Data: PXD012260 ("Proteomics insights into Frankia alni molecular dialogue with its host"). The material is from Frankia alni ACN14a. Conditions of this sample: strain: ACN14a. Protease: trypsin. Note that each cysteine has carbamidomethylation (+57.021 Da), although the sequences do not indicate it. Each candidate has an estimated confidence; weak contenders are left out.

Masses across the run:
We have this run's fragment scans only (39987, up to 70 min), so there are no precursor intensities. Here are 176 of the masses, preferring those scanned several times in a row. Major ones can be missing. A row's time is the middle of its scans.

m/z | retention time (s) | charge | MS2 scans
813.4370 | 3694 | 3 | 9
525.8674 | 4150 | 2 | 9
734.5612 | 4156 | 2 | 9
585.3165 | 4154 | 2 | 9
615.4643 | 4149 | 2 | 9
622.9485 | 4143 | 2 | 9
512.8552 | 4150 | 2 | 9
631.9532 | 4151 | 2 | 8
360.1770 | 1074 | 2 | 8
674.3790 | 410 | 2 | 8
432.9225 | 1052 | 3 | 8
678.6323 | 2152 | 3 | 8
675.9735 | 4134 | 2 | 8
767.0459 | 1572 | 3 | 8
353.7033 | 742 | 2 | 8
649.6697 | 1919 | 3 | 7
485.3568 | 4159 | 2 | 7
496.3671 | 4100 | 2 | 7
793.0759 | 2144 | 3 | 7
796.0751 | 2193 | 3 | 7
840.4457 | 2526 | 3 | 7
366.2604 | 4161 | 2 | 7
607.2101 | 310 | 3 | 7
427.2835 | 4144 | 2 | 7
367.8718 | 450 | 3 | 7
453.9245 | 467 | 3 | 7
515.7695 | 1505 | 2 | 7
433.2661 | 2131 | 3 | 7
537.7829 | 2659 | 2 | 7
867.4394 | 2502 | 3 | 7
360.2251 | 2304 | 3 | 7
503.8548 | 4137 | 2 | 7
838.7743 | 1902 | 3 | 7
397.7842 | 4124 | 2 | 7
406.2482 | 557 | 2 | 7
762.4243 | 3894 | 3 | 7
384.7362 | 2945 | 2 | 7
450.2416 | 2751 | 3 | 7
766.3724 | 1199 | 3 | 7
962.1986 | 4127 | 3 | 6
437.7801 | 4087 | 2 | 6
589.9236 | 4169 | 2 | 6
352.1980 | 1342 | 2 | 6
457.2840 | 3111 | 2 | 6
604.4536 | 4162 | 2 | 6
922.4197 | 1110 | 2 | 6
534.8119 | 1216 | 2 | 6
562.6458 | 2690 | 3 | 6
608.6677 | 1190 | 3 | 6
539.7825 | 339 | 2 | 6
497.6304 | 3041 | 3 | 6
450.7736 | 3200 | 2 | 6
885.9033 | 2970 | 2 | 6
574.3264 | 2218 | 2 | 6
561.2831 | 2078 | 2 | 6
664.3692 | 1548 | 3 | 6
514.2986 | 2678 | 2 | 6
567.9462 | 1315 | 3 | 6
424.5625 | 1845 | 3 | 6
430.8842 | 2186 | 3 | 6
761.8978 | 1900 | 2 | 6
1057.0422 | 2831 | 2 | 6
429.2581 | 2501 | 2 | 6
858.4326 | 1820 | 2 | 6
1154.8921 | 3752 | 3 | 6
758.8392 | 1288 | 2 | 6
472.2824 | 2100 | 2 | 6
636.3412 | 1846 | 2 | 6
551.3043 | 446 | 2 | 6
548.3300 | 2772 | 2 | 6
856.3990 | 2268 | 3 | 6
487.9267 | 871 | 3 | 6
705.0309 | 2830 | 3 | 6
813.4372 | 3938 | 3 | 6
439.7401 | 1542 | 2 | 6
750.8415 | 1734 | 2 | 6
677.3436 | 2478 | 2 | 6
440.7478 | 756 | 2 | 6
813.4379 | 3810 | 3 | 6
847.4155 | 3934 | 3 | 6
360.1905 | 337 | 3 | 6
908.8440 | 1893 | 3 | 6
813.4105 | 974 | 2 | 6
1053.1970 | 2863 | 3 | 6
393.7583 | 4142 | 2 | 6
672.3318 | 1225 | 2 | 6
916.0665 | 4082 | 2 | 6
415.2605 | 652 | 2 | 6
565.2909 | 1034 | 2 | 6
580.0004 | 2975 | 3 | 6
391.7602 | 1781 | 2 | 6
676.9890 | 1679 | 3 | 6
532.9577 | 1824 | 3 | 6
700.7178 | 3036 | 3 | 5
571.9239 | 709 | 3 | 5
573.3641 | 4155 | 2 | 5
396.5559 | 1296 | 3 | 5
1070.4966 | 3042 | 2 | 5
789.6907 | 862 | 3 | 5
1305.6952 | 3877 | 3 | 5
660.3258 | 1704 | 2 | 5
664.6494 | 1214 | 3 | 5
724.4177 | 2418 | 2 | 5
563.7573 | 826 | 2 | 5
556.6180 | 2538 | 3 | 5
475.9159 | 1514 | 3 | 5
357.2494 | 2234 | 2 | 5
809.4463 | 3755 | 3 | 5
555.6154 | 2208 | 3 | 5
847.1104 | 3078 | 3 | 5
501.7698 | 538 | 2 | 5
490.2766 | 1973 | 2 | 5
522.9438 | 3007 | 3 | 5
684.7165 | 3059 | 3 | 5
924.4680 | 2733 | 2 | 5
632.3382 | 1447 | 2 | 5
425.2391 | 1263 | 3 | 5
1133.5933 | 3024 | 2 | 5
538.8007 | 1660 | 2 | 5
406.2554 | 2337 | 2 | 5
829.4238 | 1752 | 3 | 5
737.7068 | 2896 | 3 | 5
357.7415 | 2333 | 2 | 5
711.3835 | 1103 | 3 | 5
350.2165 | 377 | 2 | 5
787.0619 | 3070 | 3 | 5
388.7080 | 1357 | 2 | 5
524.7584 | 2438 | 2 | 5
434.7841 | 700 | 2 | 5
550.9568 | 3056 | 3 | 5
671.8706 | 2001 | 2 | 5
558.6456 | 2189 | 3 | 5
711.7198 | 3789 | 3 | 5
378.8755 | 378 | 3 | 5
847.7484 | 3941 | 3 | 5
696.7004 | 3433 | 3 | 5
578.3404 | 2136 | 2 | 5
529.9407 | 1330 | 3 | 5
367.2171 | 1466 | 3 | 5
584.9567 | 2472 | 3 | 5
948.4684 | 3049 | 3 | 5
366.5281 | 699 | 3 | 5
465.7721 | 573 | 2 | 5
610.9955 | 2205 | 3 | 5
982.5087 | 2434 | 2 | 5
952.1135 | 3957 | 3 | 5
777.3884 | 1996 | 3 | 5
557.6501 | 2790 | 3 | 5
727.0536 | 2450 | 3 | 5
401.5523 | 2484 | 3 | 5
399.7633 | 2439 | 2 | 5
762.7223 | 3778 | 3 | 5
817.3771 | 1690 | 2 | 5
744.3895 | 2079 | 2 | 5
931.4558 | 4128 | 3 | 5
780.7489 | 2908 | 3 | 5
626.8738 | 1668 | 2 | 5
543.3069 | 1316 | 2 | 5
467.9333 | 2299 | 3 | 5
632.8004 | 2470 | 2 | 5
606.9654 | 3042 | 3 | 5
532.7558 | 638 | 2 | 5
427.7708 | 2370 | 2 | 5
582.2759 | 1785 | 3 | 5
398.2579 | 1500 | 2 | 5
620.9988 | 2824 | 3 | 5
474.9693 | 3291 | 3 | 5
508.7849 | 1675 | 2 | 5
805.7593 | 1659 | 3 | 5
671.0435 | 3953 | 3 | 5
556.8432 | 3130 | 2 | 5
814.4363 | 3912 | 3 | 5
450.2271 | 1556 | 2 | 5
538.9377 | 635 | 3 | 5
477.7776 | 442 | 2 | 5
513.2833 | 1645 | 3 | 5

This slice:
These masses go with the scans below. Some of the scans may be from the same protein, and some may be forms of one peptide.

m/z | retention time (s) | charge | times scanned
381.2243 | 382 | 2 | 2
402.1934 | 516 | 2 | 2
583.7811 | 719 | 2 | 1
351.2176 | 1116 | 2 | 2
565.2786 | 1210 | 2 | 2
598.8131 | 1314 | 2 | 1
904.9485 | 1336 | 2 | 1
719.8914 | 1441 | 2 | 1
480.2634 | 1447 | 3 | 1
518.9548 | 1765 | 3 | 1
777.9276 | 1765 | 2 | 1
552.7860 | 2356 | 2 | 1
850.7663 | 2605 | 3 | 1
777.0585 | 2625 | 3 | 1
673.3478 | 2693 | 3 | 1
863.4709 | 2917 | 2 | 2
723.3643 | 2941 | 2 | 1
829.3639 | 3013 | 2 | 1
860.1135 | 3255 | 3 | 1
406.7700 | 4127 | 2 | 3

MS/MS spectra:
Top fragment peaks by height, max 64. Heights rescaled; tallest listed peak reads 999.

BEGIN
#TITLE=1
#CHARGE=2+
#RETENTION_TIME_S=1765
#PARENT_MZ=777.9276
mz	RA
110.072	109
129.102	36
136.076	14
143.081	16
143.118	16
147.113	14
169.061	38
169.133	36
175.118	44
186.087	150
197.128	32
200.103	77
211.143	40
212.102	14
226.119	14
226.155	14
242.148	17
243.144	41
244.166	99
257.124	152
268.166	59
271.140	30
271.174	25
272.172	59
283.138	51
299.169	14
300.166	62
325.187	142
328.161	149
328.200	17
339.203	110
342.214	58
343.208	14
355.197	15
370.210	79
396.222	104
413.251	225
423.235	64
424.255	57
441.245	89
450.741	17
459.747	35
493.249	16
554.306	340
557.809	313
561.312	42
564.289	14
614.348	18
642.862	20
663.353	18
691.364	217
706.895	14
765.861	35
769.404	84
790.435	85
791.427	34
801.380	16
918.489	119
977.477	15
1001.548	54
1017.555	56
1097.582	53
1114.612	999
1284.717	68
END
Matches:
  AAGAGLPVQVHPNAPR, secure
Source protein: Glycosyl transferase (FRAAL1236, Q0RRC3)
Peak identities: imm. H = 110.072, b2+ = 143.081, int PV-CO = 169.133, y1+ = 175.118, int NA = 186.087, int PV = 197.128, b3+ = 200.103, int LP = 211.143, int PN = 212.102, int AGL = 242.148, a4+ = 243.144, int AGAG = 257.124, int GLP = 268.166, b4+ = 271.140, y2+ = 272.172, int PNA = 283.138, int GAGL = 299.169, a5+ = 300.166, int PVQ = 325.187, b5+ = 328.161, int AGLP = 339.203, y3+ = 343.208, a6+ = 413.251, b6-H2O+ = 423.235, int PVQV = 424.255, b6+ = 441.245, y8++ = 459.747, y5+ = 554.306, y10++ = 557.809, int PVQVH = 561.312, y11++ = 614.348, y12++ = 642.862, y6+ = 691.364, y14++ = 706.895, y7+ = 790.435, y8+ = 918.489, b11+ = 1001.548, y9+ = 1017.555, y10-NH3+ = 1097.582, y10+ = 1114.612, y12+ = 1284.717

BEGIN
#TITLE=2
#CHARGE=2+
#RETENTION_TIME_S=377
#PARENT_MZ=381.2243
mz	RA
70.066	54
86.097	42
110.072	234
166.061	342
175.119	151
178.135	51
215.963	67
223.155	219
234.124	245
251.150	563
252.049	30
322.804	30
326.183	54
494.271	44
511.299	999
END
Matches:
  LHPAPAR, probable
Source protein: Glycosyl transferase (FRAAL1236, Q0RRC3)
Peak identities: imm. P = 70.066, imm. L/I = 86.097, imm. H = 110.072, y1+ = 175.119, a2+ = 223.155, b2+ = 251.150, y3-NH3+ = 326.183, y5-NH3+ = 494.271, y5+ = 511.299

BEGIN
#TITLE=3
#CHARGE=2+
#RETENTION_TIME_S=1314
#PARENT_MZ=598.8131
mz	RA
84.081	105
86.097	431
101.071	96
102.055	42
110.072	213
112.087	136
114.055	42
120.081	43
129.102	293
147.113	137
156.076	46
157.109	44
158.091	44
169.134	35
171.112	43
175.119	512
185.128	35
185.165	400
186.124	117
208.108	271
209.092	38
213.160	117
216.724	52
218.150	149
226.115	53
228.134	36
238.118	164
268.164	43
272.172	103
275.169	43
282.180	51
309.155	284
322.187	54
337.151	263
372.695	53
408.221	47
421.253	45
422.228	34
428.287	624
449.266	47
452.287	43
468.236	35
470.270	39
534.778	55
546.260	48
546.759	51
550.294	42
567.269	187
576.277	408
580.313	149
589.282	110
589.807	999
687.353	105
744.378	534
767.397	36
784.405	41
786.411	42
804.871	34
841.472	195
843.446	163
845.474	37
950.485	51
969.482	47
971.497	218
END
Matches:
  QPGAVGHEVFR, secure
Source protein: N-acetyltransferase domain-containing protein (FRAAL4900, Q0RG48)
Peak identities: a1+ = 101.071, imm. E = 102.055, imm. H = 110.072, imm. R-NH3 = 112.087, imm. F = 120.081, y1-H2O+ = 157.109, y1-NH3+ = 158.091, int AV = 171.112, y1+ = 175.119, b2-H2O+ = 208.108, b2-NH3+ = 209.092, b2+ = 226.115, int GAV = 228.134, y2+ = 322.187, b4-NH3+ = 337.151, y6++ = 372.695, y3+ = 421.253, y7++ = 422.228, y10++ = 534.778, y4+ = 550.294, prec-H2O++ = 589.807, y5+ = 687.353, y6+ = 744.378, y7+ = 843.446, y9+ = 971.497

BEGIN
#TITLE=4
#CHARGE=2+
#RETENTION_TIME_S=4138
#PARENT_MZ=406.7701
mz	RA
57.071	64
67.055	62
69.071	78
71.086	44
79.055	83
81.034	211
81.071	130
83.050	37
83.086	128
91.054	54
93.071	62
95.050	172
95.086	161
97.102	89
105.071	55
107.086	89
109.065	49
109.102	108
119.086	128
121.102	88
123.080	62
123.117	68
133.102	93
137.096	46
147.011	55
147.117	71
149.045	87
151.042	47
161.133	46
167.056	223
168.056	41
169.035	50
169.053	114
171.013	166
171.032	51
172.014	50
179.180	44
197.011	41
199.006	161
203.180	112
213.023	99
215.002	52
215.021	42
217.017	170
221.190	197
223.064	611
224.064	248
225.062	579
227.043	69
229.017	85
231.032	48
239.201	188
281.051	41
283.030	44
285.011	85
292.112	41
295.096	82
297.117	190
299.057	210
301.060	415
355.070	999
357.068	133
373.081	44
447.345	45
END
Matches: none found

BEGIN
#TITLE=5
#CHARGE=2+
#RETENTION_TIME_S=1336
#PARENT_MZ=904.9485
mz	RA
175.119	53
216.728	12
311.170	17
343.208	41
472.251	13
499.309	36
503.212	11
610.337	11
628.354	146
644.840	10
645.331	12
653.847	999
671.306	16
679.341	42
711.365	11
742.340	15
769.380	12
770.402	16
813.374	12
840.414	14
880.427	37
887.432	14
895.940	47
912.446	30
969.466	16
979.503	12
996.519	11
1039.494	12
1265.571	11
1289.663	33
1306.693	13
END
Matches:
  ASGATDPAAAVGPDERPAR, secure
Source protein: Glycosyl transferase (FRAAL1236, Q0RRC3)
Peak identities: y1+ = 175.119, int PAAA = 311.170, y3+ = 343.208, y4+ = 499.309, b6+ = 503.212, y5-H2O+ = 610.337, y5+ = 628.354, y13-H2O++ = 644.840, y13-NH3++ = 645.331, y13++ = 653.847, b8+ = 671.306, y14++ = 711.365, b9+ = 742.340, b10+ = 813.374, y8-NH3+ = 880.427, prec-H2O++ = 895.940, b11+ = 912.446, b12+ = 969.466, y9-NH3+ = 979.503, y9+ = 996.519, y13-NH3+ = 1289.663, y13+ = 1306.693

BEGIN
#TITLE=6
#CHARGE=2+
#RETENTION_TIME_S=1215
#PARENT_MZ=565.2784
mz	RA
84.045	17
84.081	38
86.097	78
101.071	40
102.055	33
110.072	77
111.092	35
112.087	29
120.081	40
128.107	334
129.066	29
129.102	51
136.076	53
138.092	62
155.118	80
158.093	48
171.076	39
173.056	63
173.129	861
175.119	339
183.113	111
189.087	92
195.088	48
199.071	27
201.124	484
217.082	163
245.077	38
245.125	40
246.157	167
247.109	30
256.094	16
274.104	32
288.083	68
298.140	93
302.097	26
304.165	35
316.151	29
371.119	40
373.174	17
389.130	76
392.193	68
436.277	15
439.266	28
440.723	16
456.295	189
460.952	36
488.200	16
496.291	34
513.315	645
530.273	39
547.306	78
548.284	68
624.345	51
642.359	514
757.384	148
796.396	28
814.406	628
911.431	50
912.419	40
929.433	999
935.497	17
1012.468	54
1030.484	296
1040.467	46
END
Matches:
  VTDGDEGPIAR, secure
Source protein: Glycosyl transferase (FRAAL1236, Q0RRC3)
Peak identities: imm. E-H2O = 84.045, imm. L/I = 86.097, imm. E = 102.055, imm. R-NH3 = 112.087, y1-NH3+ = 158.093, int DG = 173.056, a2+ = 173.129, y1+ = 175.119, b2-H2O+ = 183.113, int TD-CO = 189.087, int TD-H2O = 199.071, b2+ = 201.124, int TD = 217.082, int DE = 245.077, y2+ = 246.157, int TDG-H2O = 256.094, int TDG = 274.104, int DGD = 288.083, b3-H2O+ = 298.140, int GDE = 302.097, b3+ = 316.151, b4+ = 373.174, int TDGD = 389.130, y4-NH3+ = 439.266, y4+ = 456.295, b5+ = 488.200, y5-NH3+ = 496.291, y5+ = 513.315, y6-H2O+ = 624.345, y6+ = 642.359, y7+ = 757.384, y8-H2O+ = 796.396, y8+ = 814.406, y9-H2O+ = 911.431, y9+ = 929.433, y10-H2O+ = 1012.468, y10+ = 1030.484

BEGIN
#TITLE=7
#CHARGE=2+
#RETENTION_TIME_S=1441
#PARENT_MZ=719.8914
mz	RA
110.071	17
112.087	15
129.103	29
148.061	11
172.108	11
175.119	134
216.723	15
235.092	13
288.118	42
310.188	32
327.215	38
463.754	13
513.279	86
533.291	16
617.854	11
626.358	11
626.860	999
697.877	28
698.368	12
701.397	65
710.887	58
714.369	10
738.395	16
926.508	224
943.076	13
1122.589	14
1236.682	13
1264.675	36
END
Matches:
  ADIGRPGAPAGTSLR, probable
Source protein: Glycosyl transferase (FRAAL1236, Q0RRC3)
Peak identities: imm. R-NH3 = 112.087, y1+ = 175.119, int IGR = 327.215, y10++ = 463.754, b5+ = 513.279, y11-NH3++ = 533.291, y13-H2O++ = 617.854, y13++ = 626.860, y7+ = 701.397, prec-H2O++ = 710.887, b8+ = 738.395, y10+ = 926.508, b14+ = 1264.675

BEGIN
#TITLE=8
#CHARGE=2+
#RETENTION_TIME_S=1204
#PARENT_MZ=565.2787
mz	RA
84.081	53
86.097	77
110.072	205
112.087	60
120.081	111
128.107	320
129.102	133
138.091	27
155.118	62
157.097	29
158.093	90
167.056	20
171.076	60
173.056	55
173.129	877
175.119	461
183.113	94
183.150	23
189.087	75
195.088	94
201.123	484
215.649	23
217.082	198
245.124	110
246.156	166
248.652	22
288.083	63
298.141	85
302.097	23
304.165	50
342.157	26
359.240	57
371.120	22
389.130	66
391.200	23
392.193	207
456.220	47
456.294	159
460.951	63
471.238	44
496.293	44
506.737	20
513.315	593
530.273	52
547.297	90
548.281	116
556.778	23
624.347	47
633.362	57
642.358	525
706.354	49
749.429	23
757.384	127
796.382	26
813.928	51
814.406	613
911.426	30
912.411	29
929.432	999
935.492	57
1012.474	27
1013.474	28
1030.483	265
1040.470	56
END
The same precursor as scan 6 and at about the same time. The peaks in common include scan 6's y2+, y4+, y5+, y6+, y7+, y8+, y9+ and y10+.
Matches:
  VTDGDEGPIAR, secure
Source protein: Glycosyl transferase (FRAAL1236, Q0RRC3)
Peak identities: imm. L/I = 86.097, imm. R-NH3 = 112.087, y1-NH3+ = 158.093, int DG = 173.056, a2+ = 173.129, y1+ = 175.119, b2-H2O+ = 183.113, int TD-CO = 189.087, b2+ = 201.123, int TD = 217.082, y2+ = 246.156, int DGD = 288.083, b3-H2O+ = 298.141, int GDE = 302.097, y3+ = 359.240, int TDGD = 389.130, y9-H2O++ = 456.220, y4+ = 456.294, y5-NH3+ = 496.293, y10-H2O++ = 506.737, y5+ = 513.315, y6-H2O+ = 624.347, y6+ = 642.358, y7+ = 757.384, y8+ = 814.406, y9-H2O+ = 911.426, y9-NH3+ = 912.411, y9+ = 929.432, y10-H2O+ = 1012.474, y10-H2O+ 13C = 1013.474, y10+ = 1030.483

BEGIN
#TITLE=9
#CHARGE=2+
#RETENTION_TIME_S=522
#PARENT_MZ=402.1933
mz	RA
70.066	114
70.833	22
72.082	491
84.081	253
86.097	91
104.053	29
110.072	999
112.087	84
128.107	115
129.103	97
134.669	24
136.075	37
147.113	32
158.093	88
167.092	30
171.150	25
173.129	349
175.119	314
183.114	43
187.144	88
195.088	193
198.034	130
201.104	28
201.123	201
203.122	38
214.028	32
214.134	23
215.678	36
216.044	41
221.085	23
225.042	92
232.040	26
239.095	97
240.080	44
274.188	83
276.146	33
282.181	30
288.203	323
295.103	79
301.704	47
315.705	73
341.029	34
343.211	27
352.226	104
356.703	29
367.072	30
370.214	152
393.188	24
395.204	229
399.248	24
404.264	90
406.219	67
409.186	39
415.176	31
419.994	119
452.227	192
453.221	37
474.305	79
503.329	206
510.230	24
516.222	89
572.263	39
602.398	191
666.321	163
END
Matches:
  HGVDGYR, secure
Source protein: Glycosyl transferase (FRAAL1236, Q0RRC3)
Peak identities: imm. V = 72.082, imm. H = 110.072, imm. R-NH3 = 112.087, imm. Y = 136.075, y1-NH3+ = 158.093, a2+ = 167.092, y1+ = 175.119, b2+ = 195.088, b3-H2O+ = 276.146, prec-H2O++ = 393.188, y3+ = 395.204, b4+ = 409.186, y4+ = 510.230, y6+ = 666.321

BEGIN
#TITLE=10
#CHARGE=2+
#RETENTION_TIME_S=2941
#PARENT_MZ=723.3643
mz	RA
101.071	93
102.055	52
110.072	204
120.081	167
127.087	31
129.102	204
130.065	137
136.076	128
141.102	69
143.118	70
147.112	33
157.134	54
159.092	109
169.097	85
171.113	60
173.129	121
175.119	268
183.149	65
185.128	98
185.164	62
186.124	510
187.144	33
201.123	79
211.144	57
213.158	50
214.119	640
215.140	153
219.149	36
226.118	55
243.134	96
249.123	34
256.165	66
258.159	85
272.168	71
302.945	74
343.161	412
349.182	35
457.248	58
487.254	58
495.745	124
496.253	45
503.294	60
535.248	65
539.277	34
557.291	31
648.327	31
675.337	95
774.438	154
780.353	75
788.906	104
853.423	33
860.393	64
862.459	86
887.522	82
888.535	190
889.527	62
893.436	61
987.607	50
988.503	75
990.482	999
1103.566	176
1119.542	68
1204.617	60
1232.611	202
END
Matches:
  NVELPLCYAGGPR, secure
Source protein: ABC-type transport systems, involved in lipoprotein release, ATPase components (FRAAL6466, Q0RBU1)
Peak identities: imm. E = 102.055, imm. Y = 136.076, y1+ = 175.119, int LP-CO = 183.149, a2+ = 186.124, int LP = 211.144, b2+ = 214.119, int EL-CO = 215.140, int EL = 243.134, b3+ = 343.161, y5+ = 457.248, y9++ = 495.745, y7+ = 780.353, y8+ = 893.436, y9+ = 990.482, y10+ = 1103.566, y11+ = 1232.611

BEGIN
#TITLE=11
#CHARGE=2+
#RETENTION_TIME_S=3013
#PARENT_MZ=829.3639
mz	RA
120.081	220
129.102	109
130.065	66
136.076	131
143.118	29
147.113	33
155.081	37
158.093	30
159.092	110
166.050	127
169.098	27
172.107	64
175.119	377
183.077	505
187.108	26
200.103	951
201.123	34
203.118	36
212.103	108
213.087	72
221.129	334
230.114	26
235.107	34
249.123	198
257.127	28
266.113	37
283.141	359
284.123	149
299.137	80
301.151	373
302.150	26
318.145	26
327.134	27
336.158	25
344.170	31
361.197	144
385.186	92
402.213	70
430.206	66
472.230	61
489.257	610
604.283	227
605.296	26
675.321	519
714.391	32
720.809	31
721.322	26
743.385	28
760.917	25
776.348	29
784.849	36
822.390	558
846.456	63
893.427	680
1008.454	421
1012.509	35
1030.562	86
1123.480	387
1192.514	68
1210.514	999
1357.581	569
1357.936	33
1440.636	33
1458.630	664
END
Matches:
  AQTFSDDAFADQWR, secure
Source protein: Glycosyl transferase (FRAAL1236, Q0RRC3)
Peak identities: imm. F = 120.081, y1-NH3+ = 158.093, imm. W = 159.092, a2+ = 172.107, y1+ = 175.119, b2-NH3+ = 183.077, b2+ = 200.103, int QT-H2O = 212.103, int TF-CO = 221.129, int QT = 230.114, int FS = 235.107, int TF = 249.123, b3-H2O+ = 283.141, b3-NH3+ = 284.123, b3+ = 301.151, int TFS-H2O = 318.145, int TFS = 336.158, y2-NH3+ = 344.170, y2+ = 361.197, b4-H2O+ = 430.206, y3-NH3+ = 472.230, y3+ = 489.257, y4+ = 604.283, y5+ = 675.321, y12-H2O++ = 720.809, y13-H2O++ = 784.849, y6+ = 822.390, y7+ = 893.427, y8+ = 1008.454, y9+ = 1123.480, y10+ = 1210.514, y11+ = 1357.581, y12+ = 1458.630

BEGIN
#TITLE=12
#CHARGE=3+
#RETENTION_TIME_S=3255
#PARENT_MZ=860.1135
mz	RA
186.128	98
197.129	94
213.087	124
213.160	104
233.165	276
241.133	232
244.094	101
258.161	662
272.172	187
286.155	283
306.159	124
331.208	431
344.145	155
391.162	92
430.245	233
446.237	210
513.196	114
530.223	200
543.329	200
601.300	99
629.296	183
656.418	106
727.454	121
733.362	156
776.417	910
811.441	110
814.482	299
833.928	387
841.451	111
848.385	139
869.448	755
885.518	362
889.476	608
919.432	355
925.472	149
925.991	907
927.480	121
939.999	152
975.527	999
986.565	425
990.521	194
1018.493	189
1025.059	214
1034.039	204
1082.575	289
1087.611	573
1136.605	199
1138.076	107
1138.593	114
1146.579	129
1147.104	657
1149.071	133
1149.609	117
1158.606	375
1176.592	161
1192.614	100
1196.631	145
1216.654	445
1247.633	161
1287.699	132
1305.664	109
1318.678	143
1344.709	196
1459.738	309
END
Matches:
  WVEDVVLADGGSVAVRPLGPDDVGR, secure
Source protein: N-acetyltransferase domain-containing protein (FRAAL4900, Q0RG48)
Peak identities: int PD = 213.087, int VL = 213.160, int ADG = 244.094, a2+ = 258.161, b2+ = 286.155, y3+ = 331.208, int VED = 344.145, y4+ = 446.237, b4+ = 530.223, a5+ = 601.300, b5+ = 629.296, y16++ = 776.417, y17++ = 833.928, b7+ = 841.451, y18++ = 869.448, y9+ = 925.472, y19++ = 925.991, y20++ = 975.527, y21++ = 1025.059, y22++ = 1082.575, y23-H2O++ = 1138.076, y23-NH3++ = 1138.593, y23++ = 1147.104, y24++ = 1196.631

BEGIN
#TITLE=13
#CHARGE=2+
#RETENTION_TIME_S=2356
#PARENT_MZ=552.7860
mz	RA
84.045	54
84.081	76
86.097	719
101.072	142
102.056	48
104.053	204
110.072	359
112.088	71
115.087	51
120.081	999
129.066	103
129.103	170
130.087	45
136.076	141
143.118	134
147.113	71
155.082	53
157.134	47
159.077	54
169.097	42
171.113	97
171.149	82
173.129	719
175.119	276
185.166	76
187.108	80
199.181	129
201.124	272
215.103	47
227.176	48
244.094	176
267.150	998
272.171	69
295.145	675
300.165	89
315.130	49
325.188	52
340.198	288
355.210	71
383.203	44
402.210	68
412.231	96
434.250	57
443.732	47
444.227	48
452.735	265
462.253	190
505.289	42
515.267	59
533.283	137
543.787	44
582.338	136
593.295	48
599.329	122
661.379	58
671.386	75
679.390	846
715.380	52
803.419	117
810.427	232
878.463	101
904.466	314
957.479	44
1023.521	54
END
Matches:
  FFMPGLGHAK, secure
Source protein: Glycosyl transferase (FRAAL1236, Q0RRC3)
Peak identities: imm. K-NH3 = 84.081, imm. L/I = 86.097, imm. M = 104.053, imm. H = 110.072, imm. F = 120.081, y1-H2O+ = 129.103, y1-NH3+ = 130.087, int GL-CO = 143.118, y1+ = 147.113, int PG = 155.082, int GL = 171.113, y2-NH3+ = 201.124, a2+ = 267.150, b2+ = 295.145, int PGLG = 325.188, y7++ = 340.198, y3+ = 355.210, y4+ = 412.231, int PGLGHA = 533.283, prec-H2O++ = 543.787, y6+ = 582.338, y7+ = 679.390, y8+ = 810.427

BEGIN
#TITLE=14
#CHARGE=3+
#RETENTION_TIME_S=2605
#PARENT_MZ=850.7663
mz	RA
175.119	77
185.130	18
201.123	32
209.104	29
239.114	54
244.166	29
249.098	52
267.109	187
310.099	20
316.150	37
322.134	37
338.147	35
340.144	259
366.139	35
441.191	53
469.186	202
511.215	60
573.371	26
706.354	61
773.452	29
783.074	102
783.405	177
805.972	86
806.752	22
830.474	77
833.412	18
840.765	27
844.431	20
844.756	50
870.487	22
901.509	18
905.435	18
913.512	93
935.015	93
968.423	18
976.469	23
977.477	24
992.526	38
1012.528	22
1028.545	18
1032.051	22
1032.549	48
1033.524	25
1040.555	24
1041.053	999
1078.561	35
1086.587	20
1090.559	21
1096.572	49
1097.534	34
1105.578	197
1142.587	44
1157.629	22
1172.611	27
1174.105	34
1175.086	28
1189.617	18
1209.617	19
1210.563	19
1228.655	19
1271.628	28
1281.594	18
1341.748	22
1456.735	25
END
Matches:
  MAHEPDEELRIAAGQQAEITALR as its M+1 isotope, probable
Source protein: Probable allantoicase (alc, Q0RQQ6)
Peak identities: y1+ = 175.119, int IA = 185.130, int AH = 209.104, int HE-CO = 239.114, int HE-H2O = 249.098, int HE = 267.109, b3-H2O+ = 322.134, int AHE = 338.147, b3+ = 340.144, a4+ = 441.191, b4+ = 469.186, y5+ = 573.371, y7+ = 773.452, y21+++ = 783.074, y21+++ 13C = 783.405, y15++ = 805.972, y22+++ = 806.752, prec-H2O+++ = 844.431, prec-NH3+++ = 844.756, y16++ = 870.487, y8+ = 901.509, y17++ = 935.015, y18++ = 992.526, y19-H2O++ = 1032.051, y19-H2O++ 13C = 1032.549, y19++ = 1041.053, y10+ = 1086.587, y20-H2O++ = 1096.572, y20++ = 1105.578, y11+ = 1157.629, y21++ = 1174.105, y22++ = 1209.617, y12+ = 1228.655, y13+ = 1341.748

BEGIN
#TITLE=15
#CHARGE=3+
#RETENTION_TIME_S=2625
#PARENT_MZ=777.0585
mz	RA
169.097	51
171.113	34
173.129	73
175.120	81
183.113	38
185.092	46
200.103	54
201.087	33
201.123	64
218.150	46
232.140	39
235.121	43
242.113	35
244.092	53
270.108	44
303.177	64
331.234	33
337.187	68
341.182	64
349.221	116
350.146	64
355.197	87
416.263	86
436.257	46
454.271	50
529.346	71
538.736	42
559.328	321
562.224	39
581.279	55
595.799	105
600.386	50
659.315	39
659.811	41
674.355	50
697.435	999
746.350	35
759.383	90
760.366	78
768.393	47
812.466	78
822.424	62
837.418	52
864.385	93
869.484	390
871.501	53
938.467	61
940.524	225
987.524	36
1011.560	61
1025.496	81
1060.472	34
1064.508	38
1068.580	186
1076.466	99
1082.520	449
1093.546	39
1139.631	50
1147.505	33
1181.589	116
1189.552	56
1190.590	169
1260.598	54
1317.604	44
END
Matches:
  LSEANPHDPDLAGAAGDPALLAGR as its M+1 isotope, secure
Source protein: N-acetyltransferase domain-containing protein (FRAAL4900, Q0RG48)
Peak identities: int PA = 169.097, a2+ = 173.129, y1+ = 175.120, b2-H2O+ = 183.113, int AGA = 200.103, int EA = 201.087, b2+ = 201.123, y2+ = 232.140, int PH = 235.121, int AGD = 244.092, int GDP = 270.108, y3+ = 303.177, y7++ = 349.221, int PHD = 350.146, y4+ = 416.263, y5+ = 529.346, b10++ = 538.736, int PHDPD = 562.224, y6+ = 600.386, b13++ = 659.315, b13++ 13C = 659.811, y7+ = 697.435, y8+ = 812.466, b8+ = 864.385, y9+ = 869.484, y10+ = 940.524, y11+ = 1011.560, y12+ = 1068.580, b10+ = 1076.466, y13+ = 1139.631, b11+ = 1189.552, b12+ = 1260.598, b13+ = 1317.604

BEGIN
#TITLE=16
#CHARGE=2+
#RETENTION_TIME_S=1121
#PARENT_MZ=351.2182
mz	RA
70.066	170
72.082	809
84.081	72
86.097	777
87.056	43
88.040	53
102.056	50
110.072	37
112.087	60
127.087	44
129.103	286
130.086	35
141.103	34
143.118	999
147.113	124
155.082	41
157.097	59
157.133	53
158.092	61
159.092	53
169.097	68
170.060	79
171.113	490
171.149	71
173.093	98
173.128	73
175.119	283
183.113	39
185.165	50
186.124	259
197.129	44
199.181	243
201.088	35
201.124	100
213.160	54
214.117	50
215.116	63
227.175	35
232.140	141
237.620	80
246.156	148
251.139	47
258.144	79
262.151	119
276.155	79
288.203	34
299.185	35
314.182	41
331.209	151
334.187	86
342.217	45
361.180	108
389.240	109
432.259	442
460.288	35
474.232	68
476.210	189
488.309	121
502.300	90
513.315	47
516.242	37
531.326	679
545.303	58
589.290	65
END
Matches:
  AVVTVGR, probable
Source protein: Glycosyl transferase (FRAAL1236, Q0RRC3)
Peak identities: imm. V = 72.082, imm. R-NH3 = 112.087, int VG-CO = 129.103, a2+ = 143.118, int VG = 157.097, y1-NH3+ = 158.092, b2+ = 171.113, int VT-CO = 173.128, y1+ = 175.119, int VT-H2O = 183.113, int VT = 201.124, y2-NH3+ = 215.116, y2+ = 232.140, int TVG = 258.144, y3-NH3+ = 314.182, y3+ = 331.209, prec-H2O++ = 342.217, y4+ = 432.259, y5-H2O+ = 513.315, y5+ = 531.326

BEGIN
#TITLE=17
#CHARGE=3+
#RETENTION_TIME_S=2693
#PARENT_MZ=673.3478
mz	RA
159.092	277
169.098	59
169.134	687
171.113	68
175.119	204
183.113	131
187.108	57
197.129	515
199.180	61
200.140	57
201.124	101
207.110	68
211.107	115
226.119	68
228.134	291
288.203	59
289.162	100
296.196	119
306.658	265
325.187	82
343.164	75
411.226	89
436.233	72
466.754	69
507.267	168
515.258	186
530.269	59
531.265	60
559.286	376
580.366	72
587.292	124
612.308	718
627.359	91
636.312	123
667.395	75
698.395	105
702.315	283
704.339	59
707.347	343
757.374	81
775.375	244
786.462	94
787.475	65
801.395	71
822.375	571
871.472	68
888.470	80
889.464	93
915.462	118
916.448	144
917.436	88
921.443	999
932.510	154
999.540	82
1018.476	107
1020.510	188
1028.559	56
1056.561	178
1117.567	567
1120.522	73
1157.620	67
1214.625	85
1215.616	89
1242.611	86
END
Matches:
  GVRPAVSFGQGWYPPEGGR as its M+1 isotope, probable
Source protein: Glycosyl transferase (FRAAL1236, Q0RRC3)
Peak identities: imm. W = 159.092, y1+ = 175.119, y3+ = 289.162, y6++ = 306.658, y5+ = 515.258, int PAVSFG = 559.286, y6+ = 612.308, b7+ = 667.395, y7+ = 775.375, b9+ = 871.472, b10+ = 999.540, y9+ = 1018.476, a11+ = 1028.559, b11+ = 1056.561

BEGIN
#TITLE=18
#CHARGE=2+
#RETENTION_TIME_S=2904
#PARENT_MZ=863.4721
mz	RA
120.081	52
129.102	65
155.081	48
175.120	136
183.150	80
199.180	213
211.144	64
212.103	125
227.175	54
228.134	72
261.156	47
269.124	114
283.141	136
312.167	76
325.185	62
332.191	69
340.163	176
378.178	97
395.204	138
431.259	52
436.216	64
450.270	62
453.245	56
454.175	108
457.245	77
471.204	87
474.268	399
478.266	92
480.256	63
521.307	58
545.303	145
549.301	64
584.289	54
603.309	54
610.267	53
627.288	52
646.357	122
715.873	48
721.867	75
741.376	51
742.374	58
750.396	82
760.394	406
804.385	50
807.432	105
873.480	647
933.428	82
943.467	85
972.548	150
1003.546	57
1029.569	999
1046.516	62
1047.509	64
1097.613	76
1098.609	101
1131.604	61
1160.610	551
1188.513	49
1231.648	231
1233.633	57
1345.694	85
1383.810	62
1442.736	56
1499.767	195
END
Matches:
  LIGPNAMGVINTAPTTR, secure
Source protein: N-acetyltransferase domain-containing protein (FRAAL4900, Q0RG48)
Peak identities: int GP = 155.081, y1+ = 175.120, a2+ = 199.180, int PN = 212.103, b2+ = 227.175, int IN = 228.134, int GPN = 269.124, int PNA = 283.141, int GPNA = 340.163, y4-NH3+ = 457.245, int PNAMG = 471.204, y4+ = 474.268, b5-NH3+ = 478.266, y5+ = 545.303, b6-NH3+ = 549.301, y6+ = 646.357, y14++ = 721.867, y15-H2O++ = 741.376, y7+ = 760.394, y8+ = 873.480, y9+ = 972.548, y10+ = 1029.569, y11+ = 1160.610, y12+ = 1231.648, y13+ = 1345.694, y14+ = 1442.736, y15+ = 1499.767

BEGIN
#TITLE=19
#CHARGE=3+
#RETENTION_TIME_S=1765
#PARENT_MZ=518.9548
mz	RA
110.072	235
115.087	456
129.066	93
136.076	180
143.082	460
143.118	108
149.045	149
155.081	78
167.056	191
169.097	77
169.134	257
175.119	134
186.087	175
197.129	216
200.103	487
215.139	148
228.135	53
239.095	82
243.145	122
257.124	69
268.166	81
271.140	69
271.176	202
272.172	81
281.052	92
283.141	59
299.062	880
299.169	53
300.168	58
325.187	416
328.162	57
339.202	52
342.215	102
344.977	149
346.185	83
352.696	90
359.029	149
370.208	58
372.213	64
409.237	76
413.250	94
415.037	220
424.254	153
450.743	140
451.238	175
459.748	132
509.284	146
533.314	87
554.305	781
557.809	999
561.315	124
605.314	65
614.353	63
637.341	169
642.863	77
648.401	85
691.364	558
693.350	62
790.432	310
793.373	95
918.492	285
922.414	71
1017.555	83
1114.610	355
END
The same neutral mass as scan 1, in a different charge state and at about the same time. Recurring here: that scan's y7+, y8+, y8++, y9+, y10+, y10++, y11++ and y12++.
Matches:
  AAGAGLPVQVHPNAPR, secure
Source protein: Glycosyl transferase (FRAAL1236, Q0RRC3)
Peak identities: imm. H = 110.072, a2+ = 115.087, int AG = 129.066, b2+ = 143.082, int AP = 169.097, int PV-CO = 169.134, y1+ = 175.119, int NA = 186.087, int PV = 197.129, b3+ = 200.103, int VQ = 228.135, a4+ = 243.145, int AGAG = 257.124, int GLP = 268.166, b4+ = 271.140, y2+ = 272.172, int PNA = 283.141, int GAGL = 299.169, a5+ = 300.168, int PVQ = 325.187, b5+ = 328.162, int AGLP = 339.202, y6++ = 346.185, int PVQV = 424.254, y8-NH3++ = 451.238, y8++ = 459.748, y9++ = 509.284, y5+ = 554.305, y10++ = 557.809, int PVQVH = 561.315, y11++ = 614.353, y12++ = 642.863, y6+ = 691.364, y7+ = 790.432, y8+ = 918.492, y9+ = 1017.555, y10+ = 1114.610

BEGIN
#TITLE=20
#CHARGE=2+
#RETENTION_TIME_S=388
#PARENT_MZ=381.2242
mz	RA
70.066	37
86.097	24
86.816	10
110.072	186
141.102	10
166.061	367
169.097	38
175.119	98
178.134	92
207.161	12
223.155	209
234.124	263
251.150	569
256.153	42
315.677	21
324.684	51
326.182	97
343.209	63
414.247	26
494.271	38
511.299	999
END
Same precursor as scan 2 and at about the same time. Recurring here: that scan's b2+, y1+ and y5+.
Matches:
  LHPAPAR, secure
Source protein: Glycosyl transferase (FRAAL1236, Q0RRC3)
Peak identities: imm. P = 70.066, imm. L/I = 86.097, imm. H = 110.072, int PA-CO = 141.102, int PA = 169.097, y1+ = 175.119, a2+ = 223.155, b2+ = 251.150, y5++ = 256.153, y6++ = 324.684, y3-NH3+ = 326.182, y3+ = 343.209, y4+ = 414.247, y5-NH3+ = 494.271, y5+ = 511.299

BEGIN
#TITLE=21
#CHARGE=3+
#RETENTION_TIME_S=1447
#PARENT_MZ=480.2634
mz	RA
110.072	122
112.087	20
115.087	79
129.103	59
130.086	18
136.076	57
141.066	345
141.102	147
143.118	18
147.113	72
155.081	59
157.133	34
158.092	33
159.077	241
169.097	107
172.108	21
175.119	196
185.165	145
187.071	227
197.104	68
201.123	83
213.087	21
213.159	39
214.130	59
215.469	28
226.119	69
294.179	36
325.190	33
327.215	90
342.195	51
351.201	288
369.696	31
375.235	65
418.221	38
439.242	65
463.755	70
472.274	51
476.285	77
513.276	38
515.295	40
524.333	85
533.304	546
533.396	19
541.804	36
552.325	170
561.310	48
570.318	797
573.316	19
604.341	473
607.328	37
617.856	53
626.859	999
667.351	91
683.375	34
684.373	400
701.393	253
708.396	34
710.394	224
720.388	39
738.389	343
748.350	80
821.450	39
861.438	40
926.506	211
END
Same neutral mass as scan 7, in a different charge state and at about the same time. Recurring here: that scan's b5+, b8+, y1+, y7+, y10+, y10++ and y13++.
Matches:
  ADIGRPGAPAGTSLR, secure
Source protein: Glycosyl transferase (FRAAL1236, Q0RRC3)
Peak identities: imm. R-NH3 = 112.087, int AP-CO = 141.102, int PG = 155.081, y1-NH3+ = 158.092, a2+ = 159.077, int AP = 169.097, y1+ = 175.119, b2+ = 187.071, int SL = 201.123, int GR = 214.130, int PGA = 226.119, int IGR = 327.215, y7-H2O++ = 342.195, y7++ = 351.201, b8++ = 369.696, y3+ = 375.235, b9++ = 418.221, y10++ = 463.755, y4+ = 476.285, b5+ = 513.276, y5-H2O+ = 515.295, y5+ = 533.304, y11++ = 541.804, y12-H2O++ = 561.310, y12++ = 570.318, y6+ = 604.341, y13-H2O++ = 617.856, y13++ = 626.859, b7+ = 667.351, y14++ = 684.373, y7+ = 701.393, a8+ = 710.394, b8+ = 738.389, y10+ = 926.506

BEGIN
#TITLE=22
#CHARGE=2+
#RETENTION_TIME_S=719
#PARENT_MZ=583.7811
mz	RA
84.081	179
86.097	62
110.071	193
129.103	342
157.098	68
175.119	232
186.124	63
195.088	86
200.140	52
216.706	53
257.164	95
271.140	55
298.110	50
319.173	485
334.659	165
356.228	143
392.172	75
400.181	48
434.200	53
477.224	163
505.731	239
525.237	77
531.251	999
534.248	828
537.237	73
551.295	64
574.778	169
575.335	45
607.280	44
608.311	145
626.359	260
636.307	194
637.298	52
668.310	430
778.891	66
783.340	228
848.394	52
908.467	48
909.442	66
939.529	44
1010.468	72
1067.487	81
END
Matches:
  VGGGLDHPDGSR, secure
Source protein: N-acetyltransferase domain-containing protein (FRAAL4900, Q0RG48)
Peak identities: imm. L/I = 86.097, imm. H = 110.071, a2+ = 129.103, b2+ = 157.098, y1+ = 175.119, a3+ = 186.124, b4+ = 271.140, y3+ = 319.173, y6++ = 334.659, y7++ = 392.172, y4+ = 434.200, y9++ = 477.224, y10++ = 505.731, y11-H2O++ = 525.237, y5+ = 531.251, y11++ = 534.248, prec-H2O++ = 574.778, a7+ = 608.311, b7+ = 636.307, y6+ = 668.310, y7+ = 783.340, b9+ = 848.394, y10+ = 1010.468, y11+ = 1067.487

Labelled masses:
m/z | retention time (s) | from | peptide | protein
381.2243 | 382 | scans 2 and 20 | LHPAPAR | Glycosyl transferase (Q0RRC3)
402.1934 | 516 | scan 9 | HGVDGYR | Glycosyl transferase (Q0RRC3)
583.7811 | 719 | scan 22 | VGGGLDHPDGSR | N-acetyltransferase domain-containing protein (Q0RG48)
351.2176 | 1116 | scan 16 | AVVTVGR | Glycosyl transferase (Q0RRC3)
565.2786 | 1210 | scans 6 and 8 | VTDGDEGPIAR | Glycosyl transferase (Q0RRC3)
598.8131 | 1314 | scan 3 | QPGAVGHEVFR | N-acetyltransferase domain-containing protein (Q0RG48)
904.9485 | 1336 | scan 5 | ASGATDPAAAVGPDERPAR | Glycosyl transferase (Q0RRC3)
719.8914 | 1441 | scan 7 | ADIGRPGAPAGTSLR | Glycosyl transferase (Q0RRC3)
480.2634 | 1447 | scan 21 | ADIGRPGAPAGTSLR | Glycosyl transferase (Q0RRC3)
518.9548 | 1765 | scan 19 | AAGAGLPVQVHPNAPR | Glycosyl transferase (Q0RRC3)
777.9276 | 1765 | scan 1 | AAGAGLPVQVHPNAPR | Glycosyl transferase (Q0RRC3)
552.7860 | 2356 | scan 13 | FFMPGLGHAK | Glycosyl transferase (Q0RRC3)
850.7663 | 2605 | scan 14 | MAHEPDEELRIAAGQQAEITALR as its M+1 isotope | alc
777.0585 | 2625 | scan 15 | LSEANPHDPDLAGAAGDPALLAGR as its M+1 isotope | N-acetyltransferase domain-containing protein (Q0RG48)
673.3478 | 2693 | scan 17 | GVRPAVSFGQGWYPPEGGR as its M+1 isotope | Glycosyl transferase (Q0RRC3)
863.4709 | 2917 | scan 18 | LIGPNAMGVINTAPTTR | N-acetyltransferase domain-containing protein (Q0RG48)
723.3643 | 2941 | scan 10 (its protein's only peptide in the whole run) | NVELPLCYAGGPR | ABC-type transport systems, involved in lipoprotein release, ATPase components (Q0RBU1) (rests on one peptide)
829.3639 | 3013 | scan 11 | AQTFSDDAFADQWR | Glycosyl transferase (Q0RRC3)
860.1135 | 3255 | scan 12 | WVEDVVLADGGSVAVRPLGPDDVGR | N-acetyltransferase domain-containing protein (Q0RG48)
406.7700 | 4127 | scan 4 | no label | -

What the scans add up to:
- Scans 1, 2, 5, 6, 7, 8, 9, 11, 13, 16, 17, 19, 20 and 21: 10 peptides of Glycosyl transferase (FRAAL1236, Q0RRC3). These scans cover residues 5-23, 152-170, 195-209, 269-279, 334-340, 343-359, 401-416, 477-483 and 515-528 of its 539 residues.
- Scans 3, 12, 15, 18 and 22: 5 peptides of N-acetyltransferase domain-containing protein (FRAAL4900, Q0RG48). These scans cover residues 29-53, 61-84, 207-218, 237-247 and 343-359 of its 912 residues.